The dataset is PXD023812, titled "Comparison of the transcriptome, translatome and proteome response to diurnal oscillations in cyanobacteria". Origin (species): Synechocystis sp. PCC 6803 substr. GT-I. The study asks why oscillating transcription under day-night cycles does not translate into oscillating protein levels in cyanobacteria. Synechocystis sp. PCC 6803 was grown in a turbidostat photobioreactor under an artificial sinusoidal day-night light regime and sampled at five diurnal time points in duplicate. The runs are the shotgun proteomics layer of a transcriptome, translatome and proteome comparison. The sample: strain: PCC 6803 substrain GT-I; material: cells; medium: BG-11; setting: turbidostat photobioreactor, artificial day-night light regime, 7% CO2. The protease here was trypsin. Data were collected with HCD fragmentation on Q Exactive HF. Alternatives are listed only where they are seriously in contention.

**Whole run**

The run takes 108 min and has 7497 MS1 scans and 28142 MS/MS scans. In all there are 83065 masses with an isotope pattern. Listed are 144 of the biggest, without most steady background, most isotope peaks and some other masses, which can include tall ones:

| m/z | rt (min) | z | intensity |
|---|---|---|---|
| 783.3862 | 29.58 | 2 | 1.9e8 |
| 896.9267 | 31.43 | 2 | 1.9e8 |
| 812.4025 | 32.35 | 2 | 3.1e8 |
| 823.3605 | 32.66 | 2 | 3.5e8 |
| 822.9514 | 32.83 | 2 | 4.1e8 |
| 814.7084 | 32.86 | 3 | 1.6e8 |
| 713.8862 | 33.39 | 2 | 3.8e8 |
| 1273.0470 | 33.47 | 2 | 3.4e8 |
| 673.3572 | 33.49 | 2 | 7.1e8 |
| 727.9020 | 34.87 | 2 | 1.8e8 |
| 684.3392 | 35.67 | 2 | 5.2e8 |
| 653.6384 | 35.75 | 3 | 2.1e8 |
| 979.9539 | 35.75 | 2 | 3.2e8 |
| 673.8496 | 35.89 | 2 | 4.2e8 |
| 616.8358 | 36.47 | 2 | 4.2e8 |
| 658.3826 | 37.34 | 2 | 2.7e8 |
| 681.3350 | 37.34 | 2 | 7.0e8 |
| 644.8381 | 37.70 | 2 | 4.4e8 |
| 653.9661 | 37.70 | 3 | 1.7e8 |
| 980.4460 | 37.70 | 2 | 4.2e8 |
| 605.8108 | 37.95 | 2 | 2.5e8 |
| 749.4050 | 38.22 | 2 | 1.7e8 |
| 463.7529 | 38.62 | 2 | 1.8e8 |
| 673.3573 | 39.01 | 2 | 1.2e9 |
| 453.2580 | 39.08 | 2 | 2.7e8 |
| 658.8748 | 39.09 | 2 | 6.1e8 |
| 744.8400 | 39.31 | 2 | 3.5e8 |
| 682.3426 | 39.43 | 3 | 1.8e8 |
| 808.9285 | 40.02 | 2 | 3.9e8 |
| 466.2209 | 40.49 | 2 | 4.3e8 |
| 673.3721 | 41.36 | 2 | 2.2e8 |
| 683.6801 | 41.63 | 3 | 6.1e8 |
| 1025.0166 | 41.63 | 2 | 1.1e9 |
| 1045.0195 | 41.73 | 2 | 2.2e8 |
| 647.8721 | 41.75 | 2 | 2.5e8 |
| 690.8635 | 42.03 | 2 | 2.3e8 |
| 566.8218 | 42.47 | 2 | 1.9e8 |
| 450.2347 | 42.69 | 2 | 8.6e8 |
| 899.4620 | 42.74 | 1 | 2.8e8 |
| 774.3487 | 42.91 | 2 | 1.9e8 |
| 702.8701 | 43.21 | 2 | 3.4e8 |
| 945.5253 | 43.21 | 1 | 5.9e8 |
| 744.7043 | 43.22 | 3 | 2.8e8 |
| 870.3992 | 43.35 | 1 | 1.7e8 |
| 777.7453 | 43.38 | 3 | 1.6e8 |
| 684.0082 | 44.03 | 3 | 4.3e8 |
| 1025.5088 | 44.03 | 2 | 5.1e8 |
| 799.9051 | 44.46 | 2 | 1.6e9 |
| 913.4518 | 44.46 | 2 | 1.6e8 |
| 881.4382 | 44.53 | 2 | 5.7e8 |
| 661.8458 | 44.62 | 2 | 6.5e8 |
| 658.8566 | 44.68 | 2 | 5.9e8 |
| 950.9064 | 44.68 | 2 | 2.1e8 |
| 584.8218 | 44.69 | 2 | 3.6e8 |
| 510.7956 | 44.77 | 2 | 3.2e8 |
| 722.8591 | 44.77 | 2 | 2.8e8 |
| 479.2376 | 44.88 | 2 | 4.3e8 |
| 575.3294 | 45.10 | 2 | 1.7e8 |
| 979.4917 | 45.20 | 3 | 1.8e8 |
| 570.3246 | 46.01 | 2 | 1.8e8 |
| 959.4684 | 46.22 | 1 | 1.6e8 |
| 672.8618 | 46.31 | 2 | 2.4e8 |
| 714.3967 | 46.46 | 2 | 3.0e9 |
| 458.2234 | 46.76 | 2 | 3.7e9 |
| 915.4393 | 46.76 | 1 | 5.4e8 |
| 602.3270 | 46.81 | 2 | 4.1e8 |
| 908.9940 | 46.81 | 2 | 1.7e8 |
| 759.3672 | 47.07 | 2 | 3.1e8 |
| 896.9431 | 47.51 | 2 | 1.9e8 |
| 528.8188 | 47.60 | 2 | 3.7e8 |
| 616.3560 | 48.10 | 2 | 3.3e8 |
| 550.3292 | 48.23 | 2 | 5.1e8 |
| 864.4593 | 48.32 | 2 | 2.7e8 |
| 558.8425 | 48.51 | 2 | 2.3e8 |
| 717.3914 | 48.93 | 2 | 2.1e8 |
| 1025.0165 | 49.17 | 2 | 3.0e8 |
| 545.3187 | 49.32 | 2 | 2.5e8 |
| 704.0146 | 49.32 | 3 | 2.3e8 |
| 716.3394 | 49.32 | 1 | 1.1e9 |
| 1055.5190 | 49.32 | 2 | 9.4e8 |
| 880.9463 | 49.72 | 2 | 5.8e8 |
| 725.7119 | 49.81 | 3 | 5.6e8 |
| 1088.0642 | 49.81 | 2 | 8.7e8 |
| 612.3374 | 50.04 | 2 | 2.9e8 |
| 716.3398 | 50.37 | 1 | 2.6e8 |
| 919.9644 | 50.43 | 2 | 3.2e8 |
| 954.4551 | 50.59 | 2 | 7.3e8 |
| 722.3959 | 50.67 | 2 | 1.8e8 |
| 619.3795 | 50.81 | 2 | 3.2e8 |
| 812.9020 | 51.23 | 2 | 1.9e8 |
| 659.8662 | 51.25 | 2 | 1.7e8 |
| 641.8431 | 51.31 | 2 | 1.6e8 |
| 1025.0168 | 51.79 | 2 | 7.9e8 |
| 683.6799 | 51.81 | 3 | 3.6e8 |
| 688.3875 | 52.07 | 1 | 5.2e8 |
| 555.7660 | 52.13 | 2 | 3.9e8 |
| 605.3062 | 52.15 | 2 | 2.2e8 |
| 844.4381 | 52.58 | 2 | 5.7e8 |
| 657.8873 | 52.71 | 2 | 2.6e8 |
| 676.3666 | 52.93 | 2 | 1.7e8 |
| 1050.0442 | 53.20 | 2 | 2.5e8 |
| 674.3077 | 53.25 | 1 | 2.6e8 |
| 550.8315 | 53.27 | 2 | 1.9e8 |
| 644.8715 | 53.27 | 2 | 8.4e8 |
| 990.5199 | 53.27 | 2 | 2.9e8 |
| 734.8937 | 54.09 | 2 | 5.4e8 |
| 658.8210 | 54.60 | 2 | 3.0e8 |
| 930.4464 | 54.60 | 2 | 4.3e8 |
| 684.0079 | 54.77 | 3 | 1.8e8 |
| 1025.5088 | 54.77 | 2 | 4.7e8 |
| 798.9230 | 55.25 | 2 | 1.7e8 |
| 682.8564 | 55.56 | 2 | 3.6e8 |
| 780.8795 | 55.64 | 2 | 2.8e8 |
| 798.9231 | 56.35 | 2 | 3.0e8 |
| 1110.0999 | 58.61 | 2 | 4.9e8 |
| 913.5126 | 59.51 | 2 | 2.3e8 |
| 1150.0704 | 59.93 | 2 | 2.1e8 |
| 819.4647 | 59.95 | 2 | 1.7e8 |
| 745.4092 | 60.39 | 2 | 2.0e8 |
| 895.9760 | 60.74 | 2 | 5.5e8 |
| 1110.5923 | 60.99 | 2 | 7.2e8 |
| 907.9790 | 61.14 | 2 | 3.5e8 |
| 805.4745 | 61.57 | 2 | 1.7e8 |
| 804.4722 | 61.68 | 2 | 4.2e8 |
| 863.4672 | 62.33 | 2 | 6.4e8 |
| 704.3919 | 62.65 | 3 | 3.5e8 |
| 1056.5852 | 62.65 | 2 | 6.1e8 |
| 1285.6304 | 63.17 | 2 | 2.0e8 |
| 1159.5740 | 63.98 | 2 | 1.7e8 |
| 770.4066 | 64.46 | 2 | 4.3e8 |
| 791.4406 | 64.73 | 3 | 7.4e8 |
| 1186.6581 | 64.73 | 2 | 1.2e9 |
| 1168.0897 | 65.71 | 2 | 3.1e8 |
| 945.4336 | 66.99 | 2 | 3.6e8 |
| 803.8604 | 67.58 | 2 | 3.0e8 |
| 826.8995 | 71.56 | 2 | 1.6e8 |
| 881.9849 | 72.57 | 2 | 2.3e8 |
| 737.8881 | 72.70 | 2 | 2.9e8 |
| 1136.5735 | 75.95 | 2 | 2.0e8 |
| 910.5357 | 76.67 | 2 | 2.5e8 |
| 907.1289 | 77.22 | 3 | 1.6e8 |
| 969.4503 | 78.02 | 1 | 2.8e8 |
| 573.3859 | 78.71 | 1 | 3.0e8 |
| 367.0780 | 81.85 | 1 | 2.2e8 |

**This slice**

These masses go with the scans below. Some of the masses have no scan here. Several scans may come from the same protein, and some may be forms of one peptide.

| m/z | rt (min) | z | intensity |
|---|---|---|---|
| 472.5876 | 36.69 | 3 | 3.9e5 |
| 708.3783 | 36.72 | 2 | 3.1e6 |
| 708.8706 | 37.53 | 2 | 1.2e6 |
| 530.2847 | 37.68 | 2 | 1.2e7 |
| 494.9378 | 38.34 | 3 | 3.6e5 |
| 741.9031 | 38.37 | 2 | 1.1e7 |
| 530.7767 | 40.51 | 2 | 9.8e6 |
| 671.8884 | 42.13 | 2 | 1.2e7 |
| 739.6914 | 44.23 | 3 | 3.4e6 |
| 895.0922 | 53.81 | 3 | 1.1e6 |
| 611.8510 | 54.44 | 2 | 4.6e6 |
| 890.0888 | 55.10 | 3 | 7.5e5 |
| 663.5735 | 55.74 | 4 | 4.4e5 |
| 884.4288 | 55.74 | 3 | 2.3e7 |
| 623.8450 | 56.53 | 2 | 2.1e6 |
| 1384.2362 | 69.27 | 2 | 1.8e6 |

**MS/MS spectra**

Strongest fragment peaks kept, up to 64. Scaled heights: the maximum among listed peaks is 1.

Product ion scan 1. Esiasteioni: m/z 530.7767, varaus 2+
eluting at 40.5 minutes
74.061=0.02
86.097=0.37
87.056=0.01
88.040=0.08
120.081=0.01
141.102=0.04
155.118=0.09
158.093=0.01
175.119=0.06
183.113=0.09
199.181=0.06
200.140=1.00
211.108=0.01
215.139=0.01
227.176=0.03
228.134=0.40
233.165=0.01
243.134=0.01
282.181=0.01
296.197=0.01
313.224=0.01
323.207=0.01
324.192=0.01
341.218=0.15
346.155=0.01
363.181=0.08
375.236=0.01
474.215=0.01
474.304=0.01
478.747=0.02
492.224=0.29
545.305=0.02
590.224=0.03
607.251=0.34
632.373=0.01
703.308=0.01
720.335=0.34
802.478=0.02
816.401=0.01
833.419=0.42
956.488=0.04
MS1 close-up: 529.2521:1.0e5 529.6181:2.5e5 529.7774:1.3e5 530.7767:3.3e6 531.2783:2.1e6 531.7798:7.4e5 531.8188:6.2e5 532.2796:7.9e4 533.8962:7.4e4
Assigned peaks:
86.10,immonium L/I
87.06,a1
158.09,y1-NH3
175.12,y1
199.18,int(IL-CO)
200.14,a2
211.11,b2-NH3
227.18,int(IL)
228.13,b2
313.22,a3
323.21,b3-H2O
324.19,b3-NH3
341.22,b3
346.16,y3-NH3
363.18,y3
474.22,y4-H2O
492.22,y4
590.22,y5-NH3
607.25,y5
703.31,y6-NH3
720.34,y6
833.42,y7
Putative peptide: NILLN[Deamidated]EGMR 0.99
Protein: Photosystem II D2 protein (psbD, P09192)

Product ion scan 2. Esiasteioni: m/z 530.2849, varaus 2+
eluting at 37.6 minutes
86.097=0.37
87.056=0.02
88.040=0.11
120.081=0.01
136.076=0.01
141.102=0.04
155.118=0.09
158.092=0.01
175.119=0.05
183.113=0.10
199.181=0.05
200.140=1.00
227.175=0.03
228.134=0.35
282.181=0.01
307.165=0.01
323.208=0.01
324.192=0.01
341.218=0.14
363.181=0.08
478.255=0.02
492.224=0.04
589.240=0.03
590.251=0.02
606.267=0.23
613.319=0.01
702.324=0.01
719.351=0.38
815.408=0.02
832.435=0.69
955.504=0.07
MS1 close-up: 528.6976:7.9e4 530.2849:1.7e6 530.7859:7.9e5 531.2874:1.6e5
Against scan 1, the neutral mass is about 0.98 Da lighter. Recurring here: that scan's b2, b3, y1, y3 and y4. Shifted by that mass: that scan's y5 to 606.27, y6 to 719.35, y7 to 832.44.
Assigned peaks:
86.10,immonium L/I
87.06,a1
158.09,y1-NH3
175.12,y1
199.18,int(IL-CO)
200.14,a2
227.18,int(IL)
228.13,b2
323.21,b3-H2O
324.19,b3-NH3
341.22,b3
363.18,y3
492.22,y4
589.24,y5-NH3
606.27,y5
702.32,y6-NH3
719.35,y6
815.41,y7-NH3
832.44,y7
Putative peptide: NILLNEGMR 0.99
Protein: Photosystem II D2 protein (psbD, P09192)

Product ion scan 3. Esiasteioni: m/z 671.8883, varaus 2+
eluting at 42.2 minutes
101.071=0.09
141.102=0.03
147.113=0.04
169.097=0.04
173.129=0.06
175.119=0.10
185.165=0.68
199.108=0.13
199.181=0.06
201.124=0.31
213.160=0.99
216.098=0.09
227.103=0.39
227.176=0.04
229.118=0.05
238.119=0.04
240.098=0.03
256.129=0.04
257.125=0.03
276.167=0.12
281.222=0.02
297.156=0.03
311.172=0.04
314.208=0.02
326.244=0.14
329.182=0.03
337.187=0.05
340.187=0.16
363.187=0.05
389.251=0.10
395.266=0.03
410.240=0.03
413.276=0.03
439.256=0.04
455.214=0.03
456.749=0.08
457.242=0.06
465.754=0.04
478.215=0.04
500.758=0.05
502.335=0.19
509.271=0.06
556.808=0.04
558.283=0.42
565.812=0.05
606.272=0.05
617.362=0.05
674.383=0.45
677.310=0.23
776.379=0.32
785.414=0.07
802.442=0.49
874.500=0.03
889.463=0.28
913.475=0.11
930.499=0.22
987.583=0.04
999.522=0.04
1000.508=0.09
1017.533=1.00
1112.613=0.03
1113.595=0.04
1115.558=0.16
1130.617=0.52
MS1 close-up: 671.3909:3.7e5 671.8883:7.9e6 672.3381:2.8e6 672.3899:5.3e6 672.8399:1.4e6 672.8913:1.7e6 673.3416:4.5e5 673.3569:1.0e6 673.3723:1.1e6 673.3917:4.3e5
Assigned peaks:
101.07,immonium Q
173.13,int(LS-CO)
175.12,y1
185.17,a2
199.18,int(LL-CO)
201.12,int(LS)
213.16,b2
216.10,int(SQ)
227.18,int(LL)
257.13,int(QQ)
276.17,y2
314.21,int(LLS)
326.24,b3
329.18,y6-NH3++
389.25,y3
395.27,b4-H2O
413.28,b4
456.75,y8-H2O++
457.24,y8-NH3++
465.75,y8++
500.76,y9-NH3++
502.34,y4
509.27,y9++
556.81,y10-H2O++
565.81,y10++
617.36,y5
674.38,y6
785.41,y7-NH3
802.44,y7
913.48,y8-NH3
930.50,y8
999.52,y9-H2O
1000.51,y9-NH3
1017.53,y9
1112.61,y10-H2O
1113.60,y10-NH3
1130.62,y10
Putative peptide: VLLSQQGDLLTR 0.99
Protein: Sll1033 protein (sll1033, P72756)
Likely co-fragmented peptide: DLPEIVAQDSEK, charge 2, m/z 672.34; its peaks: y1 147.11, b2 229.12, y3 363.19, b4 455.21, y4 478.22, y5 606.27, y6 677.31, y7 776.38, y8 889.46, y10 1115.56

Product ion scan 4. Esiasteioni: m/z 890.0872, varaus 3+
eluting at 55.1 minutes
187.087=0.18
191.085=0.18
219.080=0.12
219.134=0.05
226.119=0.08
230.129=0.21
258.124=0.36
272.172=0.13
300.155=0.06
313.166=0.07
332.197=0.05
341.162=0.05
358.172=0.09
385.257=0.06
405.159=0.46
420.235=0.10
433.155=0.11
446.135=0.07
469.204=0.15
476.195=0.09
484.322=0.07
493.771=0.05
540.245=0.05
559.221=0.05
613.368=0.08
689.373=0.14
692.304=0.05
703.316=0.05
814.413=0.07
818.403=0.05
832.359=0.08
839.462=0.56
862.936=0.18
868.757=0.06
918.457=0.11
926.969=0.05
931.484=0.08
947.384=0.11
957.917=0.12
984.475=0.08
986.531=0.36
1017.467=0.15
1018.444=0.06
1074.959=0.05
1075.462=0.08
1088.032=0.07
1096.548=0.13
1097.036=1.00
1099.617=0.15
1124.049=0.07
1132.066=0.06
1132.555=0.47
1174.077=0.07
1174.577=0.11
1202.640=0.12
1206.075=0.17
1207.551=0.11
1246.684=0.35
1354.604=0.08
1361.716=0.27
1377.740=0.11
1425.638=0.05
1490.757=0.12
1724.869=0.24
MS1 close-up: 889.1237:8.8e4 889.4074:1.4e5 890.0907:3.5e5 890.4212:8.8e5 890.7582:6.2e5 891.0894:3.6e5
Assigned peaks:
191.09,int(M[Oxidation]A-CO)
219.08,int(M[Oxidation]A)
226.12,int(PQ)
230.13,a2
258.12,b2
272.17,y2
341.16,b3-CH4SO
385.26,y3
405.16,b3
420.24,y7++
469.20,int(PQDQ)
476.20,b4
484.32,y4
493.77,y8++
613.37,y5
703.32,int(PQDQPH)
814.41,y13++
839.46,y7
862.94,y14++
868.76,parent-CH4SO+++
918.46,y15-NH3++
926.97,y15++
984.48,y16++
986.53,y8
1088.03,y18-H2O++
1097.04,y18++
1099.62,y9
1124.05,y19-NH3++
1132.56,y19++
1174.08,y20-CH4SO++
1174.58,y20-CH4SO++ isotope
1206.08,y20++
1246.68,y10
1361.72,y11
1490.76,y12
1724.87,y14
Putative peptide: AWM[Oxidation]APQDQPHEN[Deamidated]FIFPEEVLPR 0.99
Protein: Photosystem II D2 protein (psbD, P09192)

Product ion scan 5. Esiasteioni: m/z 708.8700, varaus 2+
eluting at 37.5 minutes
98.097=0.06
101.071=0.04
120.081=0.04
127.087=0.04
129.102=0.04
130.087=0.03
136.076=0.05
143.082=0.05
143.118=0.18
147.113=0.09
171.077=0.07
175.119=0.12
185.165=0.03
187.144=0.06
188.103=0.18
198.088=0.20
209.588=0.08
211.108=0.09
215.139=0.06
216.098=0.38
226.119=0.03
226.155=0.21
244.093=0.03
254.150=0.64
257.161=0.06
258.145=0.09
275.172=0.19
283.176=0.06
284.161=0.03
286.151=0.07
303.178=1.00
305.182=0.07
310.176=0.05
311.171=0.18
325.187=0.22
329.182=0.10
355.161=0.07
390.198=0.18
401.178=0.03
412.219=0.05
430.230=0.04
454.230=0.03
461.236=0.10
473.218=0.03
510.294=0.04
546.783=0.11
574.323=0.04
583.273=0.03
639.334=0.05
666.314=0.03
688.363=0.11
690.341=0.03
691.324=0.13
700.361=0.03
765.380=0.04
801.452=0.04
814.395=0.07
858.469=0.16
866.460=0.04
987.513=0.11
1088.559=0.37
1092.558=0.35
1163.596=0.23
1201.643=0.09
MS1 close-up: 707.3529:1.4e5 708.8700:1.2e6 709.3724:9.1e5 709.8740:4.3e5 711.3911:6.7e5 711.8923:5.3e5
Assigned peaks:
101.07,immonium Q
129.10,y1-H2O
130.09,y1-NH3
147.11,y1
188.10,a2
198.09,b2-H2O
216.10,b2
257.16,y2-H2O
258.15,y2-NH3
275.17,y2
311.17,b3-H2O
329.18,b3
390.20,y3
412.22,b4-H2O
430.23,b4
461.24,y4
574.32,y5
688.36,y6
700.36,parent-NH3++
801.45,y7
858.47,y8
987.51,y9
1088.56,y10
1201.64,y11
Putative peptide: NTITEGINLAN[Deamidated]QK 0.99
Protein: Sll1033 protein (sll1033, P72756)

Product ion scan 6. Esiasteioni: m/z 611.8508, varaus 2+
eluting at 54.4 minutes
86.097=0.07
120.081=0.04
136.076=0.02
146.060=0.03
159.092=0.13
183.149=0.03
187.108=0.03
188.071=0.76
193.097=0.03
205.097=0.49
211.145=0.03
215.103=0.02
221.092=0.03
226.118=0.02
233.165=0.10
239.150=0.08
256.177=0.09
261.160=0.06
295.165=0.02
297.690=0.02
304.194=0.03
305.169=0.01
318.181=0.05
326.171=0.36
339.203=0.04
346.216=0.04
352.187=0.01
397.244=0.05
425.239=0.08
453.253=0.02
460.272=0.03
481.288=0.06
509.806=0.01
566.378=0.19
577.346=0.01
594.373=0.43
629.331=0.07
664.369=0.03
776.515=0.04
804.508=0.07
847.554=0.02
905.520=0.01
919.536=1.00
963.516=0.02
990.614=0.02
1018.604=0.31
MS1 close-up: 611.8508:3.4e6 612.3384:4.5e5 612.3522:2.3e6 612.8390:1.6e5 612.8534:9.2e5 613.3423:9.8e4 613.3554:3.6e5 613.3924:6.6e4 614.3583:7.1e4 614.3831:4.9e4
Assigned peaks:
86.10,immonium L/I
159.09,immonium W
183.15,int(IP-CO)
187.11,int(DV-CO)
205.10,y1
211.15,int(IP)
215.10,int(DV)
226.12,int(PQ)
239.15,b2-NH3
256.18,b2
297.69,b5++
326.17,int(PLD)
339.20,int(PQI)
346.22,b6++
425.24,int(PLDV)
460.27,b8++
481.29,b4
509.81,b9++
566.38,a5
577.35,b5-NH3
594.37,b5
629.33,y5
664.37,int(PQIPLD)
776.52,a7
804.51,b7
919.54,b8
990.61,a9
1018.60,b9
Putative peptide: VRPQIPLDVW 0.99
Protein: Sll1033 protein (sll1033, P72756)

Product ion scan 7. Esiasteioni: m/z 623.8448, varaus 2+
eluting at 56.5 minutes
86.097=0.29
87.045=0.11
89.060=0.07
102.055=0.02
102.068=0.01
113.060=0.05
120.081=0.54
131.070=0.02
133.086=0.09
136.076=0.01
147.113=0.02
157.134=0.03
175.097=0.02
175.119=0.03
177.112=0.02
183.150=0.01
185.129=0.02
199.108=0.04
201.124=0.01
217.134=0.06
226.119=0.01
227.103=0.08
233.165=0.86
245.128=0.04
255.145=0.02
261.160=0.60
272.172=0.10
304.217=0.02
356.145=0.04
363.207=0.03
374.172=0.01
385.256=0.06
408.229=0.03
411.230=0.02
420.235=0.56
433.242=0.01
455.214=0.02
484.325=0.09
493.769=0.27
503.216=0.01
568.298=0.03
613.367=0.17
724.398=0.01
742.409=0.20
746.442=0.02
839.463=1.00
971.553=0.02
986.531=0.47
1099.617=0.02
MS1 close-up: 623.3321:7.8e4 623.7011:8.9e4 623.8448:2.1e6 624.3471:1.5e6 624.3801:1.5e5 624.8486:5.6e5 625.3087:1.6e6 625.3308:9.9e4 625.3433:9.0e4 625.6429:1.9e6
Against scan 4, the neutral mass is about 1421.56 Da lighter. Recurring here: that scan's y3, y4, y5, y7, y7++, y8, y8++ and y9.
Assigned peaks:
86.10,immonium L/I
102.06,immonium E
120.08,immonium F
175.12,y1
199.11,int(PE-CO)
217.13,int(FP-CO)
227.10,int(PE)
233.17,a2
245.13,int(FP)
255.15,y2-NH3
261.16,b2
272.17,y2
356.15,int(PEE)
374.17,int(FPE)
385.26,y3
408.23,b3
411.23,y7-H2O++
420.24,y7++
455.21,int(PEEV)
484.33,y4
493.77,y8++
503.22,int(FPEE)
568.30,int(PEEVL)
613.37,y5
724.40,y6-H2O
742.41,y6
839.46,y7
986.53,y8
1099.62,y9
Putative peptide: FIFPEEVLPR 0.99
Protein: Photosystem II D2 protein (psbD, P09192)

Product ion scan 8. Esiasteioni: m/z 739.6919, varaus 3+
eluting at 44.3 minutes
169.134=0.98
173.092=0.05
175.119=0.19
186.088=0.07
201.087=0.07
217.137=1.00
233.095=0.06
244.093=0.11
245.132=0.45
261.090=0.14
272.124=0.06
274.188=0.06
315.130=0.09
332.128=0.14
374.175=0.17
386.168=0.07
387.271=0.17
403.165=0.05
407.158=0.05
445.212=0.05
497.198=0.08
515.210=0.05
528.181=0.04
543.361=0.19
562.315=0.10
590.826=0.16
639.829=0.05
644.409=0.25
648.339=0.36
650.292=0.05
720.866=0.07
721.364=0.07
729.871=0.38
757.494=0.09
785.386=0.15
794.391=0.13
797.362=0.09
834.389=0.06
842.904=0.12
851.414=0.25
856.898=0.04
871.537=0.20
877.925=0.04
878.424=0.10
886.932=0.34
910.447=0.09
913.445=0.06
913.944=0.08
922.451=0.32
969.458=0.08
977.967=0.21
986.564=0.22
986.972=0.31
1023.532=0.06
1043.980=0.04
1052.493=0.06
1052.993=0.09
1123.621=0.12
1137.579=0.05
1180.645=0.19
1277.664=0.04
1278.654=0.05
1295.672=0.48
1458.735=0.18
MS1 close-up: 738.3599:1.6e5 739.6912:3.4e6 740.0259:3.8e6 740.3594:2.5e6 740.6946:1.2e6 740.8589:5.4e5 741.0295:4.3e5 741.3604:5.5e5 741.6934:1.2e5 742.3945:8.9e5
Assigned peaks:
173.09,int(EA-CO)
175.12,y1
186.09,int(AN)
201.09,int(EA)
217.14,a2
233.10,int(ME-CO)
244.09,int(NE)
245.13,b2
261.09,int(ME)
272.12,int(EAA)
274.19,y2
315.13,int(ANE)
332.13,int(MEA)
374.18,b3
386.17,int(EAAN)
387.27,y3
403.17,int(MEAA)
407.16,int(NEY)
445.21,b4
543.36,y5
562.32,y10++
590.83,y11++
639.83,y12-NH3++
644.41,y6
648.34,y12++
720.87,y13-H2O++
721.36,y13-NH3++
729.87,y13++
757.49,y7
785.39,y14-H2O++
794.39,y14++
842.90,y15-NH3++
851.41,y15++
871.54,y8
877.93,y16-H2O++
878.42,y16-NH3++
886.93,y16++
913.45,y17-H2O++
913.94,y17-NH3++
922.45,y17++
977.97,y18-H2O++
986.56,y9
986.97,y18++
1043.98,y19-NH3++
1052.49,y19++
1052.99,y19++ isotope
1123.62,y10
1180.65,y11
1277.66,y12-H2O
1278.65,y12-NH3
1295.67,y12
1458.74,y13
Putative peptide: LMEAANEYN[Deamidated]GHDNLTGVLVR 0.99
Protein: Sll1033 protein (sll1033, P72756)

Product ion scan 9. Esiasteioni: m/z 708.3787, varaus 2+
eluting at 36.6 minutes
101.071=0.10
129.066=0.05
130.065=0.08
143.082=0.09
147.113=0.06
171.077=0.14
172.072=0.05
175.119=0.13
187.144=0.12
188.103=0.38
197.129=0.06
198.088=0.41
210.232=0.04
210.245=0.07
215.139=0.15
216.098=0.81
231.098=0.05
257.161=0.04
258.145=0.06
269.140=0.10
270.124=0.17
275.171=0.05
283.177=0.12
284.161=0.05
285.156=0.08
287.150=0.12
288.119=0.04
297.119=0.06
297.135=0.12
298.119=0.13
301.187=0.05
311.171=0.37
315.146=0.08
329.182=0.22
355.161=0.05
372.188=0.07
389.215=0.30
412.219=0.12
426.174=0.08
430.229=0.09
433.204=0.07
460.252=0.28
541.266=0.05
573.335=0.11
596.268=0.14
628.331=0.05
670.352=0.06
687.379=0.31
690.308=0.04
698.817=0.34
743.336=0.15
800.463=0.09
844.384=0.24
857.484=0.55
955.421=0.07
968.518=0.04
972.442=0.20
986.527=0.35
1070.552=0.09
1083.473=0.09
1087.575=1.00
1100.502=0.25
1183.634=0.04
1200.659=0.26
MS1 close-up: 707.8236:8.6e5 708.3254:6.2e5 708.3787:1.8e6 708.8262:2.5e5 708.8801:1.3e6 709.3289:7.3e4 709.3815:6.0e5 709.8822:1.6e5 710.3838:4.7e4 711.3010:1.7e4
Relative to scan 5, the neutral mass is about 0.98 Da lighter. Recurring here: that scan's b2, b3, b4, y1 and y2. Moved by the same mass: scan 5's y3 to 389.22, y4 to 460.25, y5 to 573.34, y6 to 687.38, y7 to 800.46.
Assigned peaks:
101.07,immonium Q
147.11,y1
187.14,int(TI-CO)
188.10,a2
197.13,int(TI-H2O)
198.09,b2-H2O
215.14,int(TI)
216.10,b2
231.10,int(TE)
257.16,y2-H2O
258.15,y2-NH3
275.17,y2
285.16,int(GIN)
288.12,int(TEG)
301.19,a3
311.17,b3-H2O
329.18,b3
372.19,y3-NH3
389.22,y3
412.22,b4-H2O
430.23,b4
460.25,y4
541.27,b5-H2O
573.34,y5
670.35,y6-NH3
687.38,y6
800.46,y7
857.48,y8
968.52,y9-H2O
986.53,y9
1070.55,y10-NH3
1087.58,y10
1183.63,y11-NH3
1200.66,y11
Putative peptide: NTITEGINLANQK 0.99
Protein: Sll1033 protein (sll1033, P72756)
Likely co-fragmented peptide: QWQQTFYEER, charge 2, m/z 707.82; its peaks: y1 175.12, b2 315.15, y3 433.20, y4 596.27, y5 743.34, y6 844.38, y7 972.44, y8 1100.50

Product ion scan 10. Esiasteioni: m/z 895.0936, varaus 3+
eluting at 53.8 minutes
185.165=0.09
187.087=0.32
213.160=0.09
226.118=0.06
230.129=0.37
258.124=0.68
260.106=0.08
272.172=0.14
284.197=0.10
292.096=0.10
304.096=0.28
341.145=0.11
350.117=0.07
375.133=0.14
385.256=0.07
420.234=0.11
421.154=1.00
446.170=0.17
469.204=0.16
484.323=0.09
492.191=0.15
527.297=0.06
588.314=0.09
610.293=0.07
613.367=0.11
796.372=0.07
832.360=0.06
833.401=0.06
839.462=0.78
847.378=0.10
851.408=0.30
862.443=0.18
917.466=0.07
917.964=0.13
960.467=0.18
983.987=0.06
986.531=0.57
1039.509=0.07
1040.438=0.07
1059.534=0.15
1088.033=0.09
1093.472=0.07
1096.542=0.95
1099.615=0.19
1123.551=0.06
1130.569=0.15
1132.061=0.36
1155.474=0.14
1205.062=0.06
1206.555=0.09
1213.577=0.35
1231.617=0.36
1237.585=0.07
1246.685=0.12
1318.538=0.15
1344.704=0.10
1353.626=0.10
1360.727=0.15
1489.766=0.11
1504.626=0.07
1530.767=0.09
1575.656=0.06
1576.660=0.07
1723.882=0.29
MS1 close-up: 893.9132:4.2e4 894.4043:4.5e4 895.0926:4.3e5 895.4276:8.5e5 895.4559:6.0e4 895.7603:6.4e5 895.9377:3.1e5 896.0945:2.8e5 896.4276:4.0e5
Against scan 7, this peptide measures about 1436.58 Da heavier. Shared peaks include scan 7's y2, y3, y4, y5, y7, y7++, y8 and y9.
Assigned peaks:
185.17,int(VL-CO)
213.16,int(VL)
226.12,int(PQ)
230.13,a2
258.12,b2
272.17,y2
341.15,int(PQD)
350.12,int(WM[Dioxidation])
385.26,y3
420.23,y7++
421.15,b3
469.20,int(PQDQ)
484.32,y4
492.19,b4
613.37,y5
839.46,y7
862.44,y14++
917.47,y15-H2O++
917.96,y15-NH3++
983.99,y16++
986.53,y8
1039.51,y17-NH3++
1088.03,y18-NH3++
1096.54,y18++
1099.62,y9
1123.55,y19-NH3++
1132.06,y19++
1205.06,y20-NH3++
1206.56,b20++
1213.58,y20++
1246.69,y10
1360.73,y11
1489.77,y12
1723.88,y14
Putative peptide: AWM[Dioxidation]APQDQPHENFIFPEEVLPR 0.90
Protein: Photosystem II D2 protein (psbD, P09192)

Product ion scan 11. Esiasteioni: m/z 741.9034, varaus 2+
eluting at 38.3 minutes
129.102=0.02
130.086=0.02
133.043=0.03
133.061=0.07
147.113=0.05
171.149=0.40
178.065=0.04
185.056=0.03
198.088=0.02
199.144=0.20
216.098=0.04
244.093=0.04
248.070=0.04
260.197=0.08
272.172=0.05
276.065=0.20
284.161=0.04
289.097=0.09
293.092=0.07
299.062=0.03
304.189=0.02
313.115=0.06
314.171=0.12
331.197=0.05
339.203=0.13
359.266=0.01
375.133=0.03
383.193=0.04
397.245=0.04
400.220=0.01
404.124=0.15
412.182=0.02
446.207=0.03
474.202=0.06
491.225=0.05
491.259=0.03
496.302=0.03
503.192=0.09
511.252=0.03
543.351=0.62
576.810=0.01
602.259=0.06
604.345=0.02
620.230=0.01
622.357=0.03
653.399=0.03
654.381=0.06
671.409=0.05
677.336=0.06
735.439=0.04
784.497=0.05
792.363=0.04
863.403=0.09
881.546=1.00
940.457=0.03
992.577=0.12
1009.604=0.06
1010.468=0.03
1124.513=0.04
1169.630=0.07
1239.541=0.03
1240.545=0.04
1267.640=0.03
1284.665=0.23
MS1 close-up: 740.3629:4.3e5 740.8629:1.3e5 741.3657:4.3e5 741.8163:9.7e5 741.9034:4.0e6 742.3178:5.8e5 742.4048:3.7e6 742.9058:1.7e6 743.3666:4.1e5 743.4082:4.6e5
Assigned peaks:
129.10,y1-H2O
130.09,y1-NH3
133.04,immonium C(cam)
147.11,y1
171.15,a2
199.14,b2
248.07,int(DC[Carbamidomethyl]-CO)
260.20,y2
276.07,int(DC[Carbamidomethyl])
284.16,int(PSV)
289.10,int(C[Carbamidomethyl]Q)
314.17,b3
339.20,int(QPL)
359.27,y3
375.13,int(VDC[Carbamidomethyl])
397.25,int(PSVL)
404.12,int(DC[Carbamidomethyl]Q)
446.21,a4
474.20,b4
496.30,y9-H2O++
503.19,int(VDC[Carbamidomethyl]Q)
543.35,y5
576.81,y10-NH3++
602.26,b5
622.36,int(PLQPSV)
653.40,y6-H2O
654.38,y6-NH3
671.41,y6
784.50,y7
881.55,y8
940.46,b8
992.58,y9-NH3
1009.60,y9
1169.63,y10
1267.64,y11-NH3
1284.67,y11
Putative peptide: VVDC[Carbamidomethyl]QPLQPSVLK 0.99
Protein: Sll1033 protein (sll1033, P72756)

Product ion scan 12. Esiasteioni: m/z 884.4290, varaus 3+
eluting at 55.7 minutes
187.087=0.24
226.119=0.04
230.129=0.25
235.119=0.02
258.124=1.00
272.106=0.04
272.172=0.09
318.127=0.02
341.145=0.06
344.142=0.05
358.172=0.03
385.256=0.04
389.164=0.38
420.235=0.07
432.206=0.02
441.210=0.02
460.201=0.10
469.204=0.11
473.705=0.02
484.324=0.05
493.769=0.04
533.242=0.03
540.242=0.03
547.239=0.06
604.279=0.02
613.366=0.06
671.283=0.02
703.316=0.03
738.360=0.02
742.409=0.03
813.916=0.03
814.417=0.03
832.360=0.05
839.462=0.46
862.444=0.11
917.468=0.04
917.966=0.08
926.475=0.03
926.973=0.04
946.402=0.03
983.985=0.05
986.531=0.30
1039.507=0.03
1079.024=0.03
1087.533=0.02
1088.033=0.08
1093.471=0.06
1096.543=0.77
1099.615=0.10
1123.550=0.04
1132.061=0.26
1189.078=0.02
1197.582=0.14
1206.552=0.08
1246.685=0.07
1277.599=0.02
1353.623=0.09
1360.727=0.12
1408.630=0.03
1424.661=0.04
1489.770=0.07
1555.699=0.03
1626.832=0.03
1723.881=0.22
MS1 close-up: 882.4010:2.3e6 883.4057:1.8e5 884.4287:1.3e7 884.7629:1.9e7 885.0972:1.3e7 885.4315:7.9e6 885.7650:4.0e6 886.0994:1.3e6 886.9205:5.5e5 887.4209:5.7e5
Against scan 10, the neutral mass is about 31.99 Da lighter. The peaks in common include scan 10's y10, y11, y12, y14, y14++, y16++, y18++ and y19++. Shifted by that mass, divided by the ion's charge: that scan's b3 to 389.16, b4 to 460.20, y20++ to 1197.58.
Assigned peaks:
226.12,int(PQ)
230.13,a2
235.12,int(PH)
258.12,b2
272.17,y2
318.13,int(WM)
341.15,int(PQD)
385.26,y3
389.16,b3
420.24,y7++
432.21,a4
460.20,b4
469.20,int(PQDQ)
484.32,y4
493.77,y8++
613.37,y5
703.32,int(PQDQPH)
738.36,int(PHENFI)
742.41,y6
813.92,y13++
814.42,y13++ isotope
839.46,y7
862.44,y14++
917.47,y15-H2O++
917.97,y15-NH3++
926.48,y15++
926.97,y15++ isotope
983.99,y16++
986.53,y8
1039.51,y17-NH3++
1087.53,y18-H2O++
1088.03,y18-NH3++
1096.54,y18++
1099.62,y9
1123.55,y19-NH3++
1132.06,y19++
1189.08,y20-NH3++
1197.58,y20++
1246.69,y10
1360.73,y11
1489.77,y12
1626.83,y13
1723.88,y14
Putative peptide: AWMAPQDQPHENFIFPEEVLPR 0.99
Protein: Photosystem II D2 protein (psbD, P09192)

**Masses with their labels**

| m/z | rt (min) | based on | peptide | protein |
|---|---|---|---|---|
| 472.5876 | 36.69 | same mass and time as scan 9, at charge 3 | NTITEGINLANQK | Sll1033 protein (P72756) |
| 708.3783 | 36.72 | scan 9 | NTITEGINLANQK | Sll1033 protein (P72756) |
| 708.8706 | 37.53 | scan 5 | NTITEGINLAN[Deamidated]QK | Sll1033 protein (P72756) |
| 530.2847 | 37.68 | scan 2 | NILLNEGMR | psbD |
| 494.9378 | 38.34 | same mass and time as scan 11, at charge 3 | VVDC[Carbamidomethyl]QPLQPSVLK | Sll1033 protein (P72756) |
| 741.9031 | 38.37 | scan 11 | VVDC[Carbamidomethyl]QPLQPSVLK | Sll1033 protein (P72756) |
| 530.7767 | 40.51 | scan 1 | NILLN[Deamidated]EGMR | psbD |
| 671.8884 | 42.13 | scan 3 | VLLSQQGDLLTR | Sll1033 protein (P72756) |
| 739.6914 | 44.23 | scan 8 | LMEAANEYN[Deamidated]GHDNLTGVLVR | Sll1033 protein (P72756) |
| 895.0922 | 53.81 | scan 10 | AWM[Dioxidation]APQDQPHENFIFPEEVLPR | psbD |
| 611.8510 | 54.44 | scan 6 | VRPQIPLDVW | Sll1033 protein (P72756) |
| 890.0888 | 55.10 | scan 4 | AWM[Oxidation]APQDQPHEN[Deamidated]FIFPEEVLPR | psbD |
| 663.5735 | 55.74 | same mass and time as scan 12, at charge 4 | AWMAPQDQPHENFIFPEEVLPR | psbD |
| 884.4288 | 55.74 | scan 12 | AWMAPQDQPHENFIFPEEVLPR | psbD |
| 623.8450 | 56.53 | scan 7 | FIFPEEVLPR | psbD |
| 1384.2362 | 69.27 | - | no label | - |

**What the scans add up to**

- Scans 1, 2, 4, 7, 10 and 12: 3 peptides of Photosystem II D2 protein (psbD, P09192). These scans cover residues 318-348 of its 352 residues.
- Scans 3, 5, 6, 8, 9 and 11: 5 peptides of Sll1033 protein (sll1033, P72756). These scans cover residues 121-145, 479-491, 637-656 and 659-668 of its 668 residues.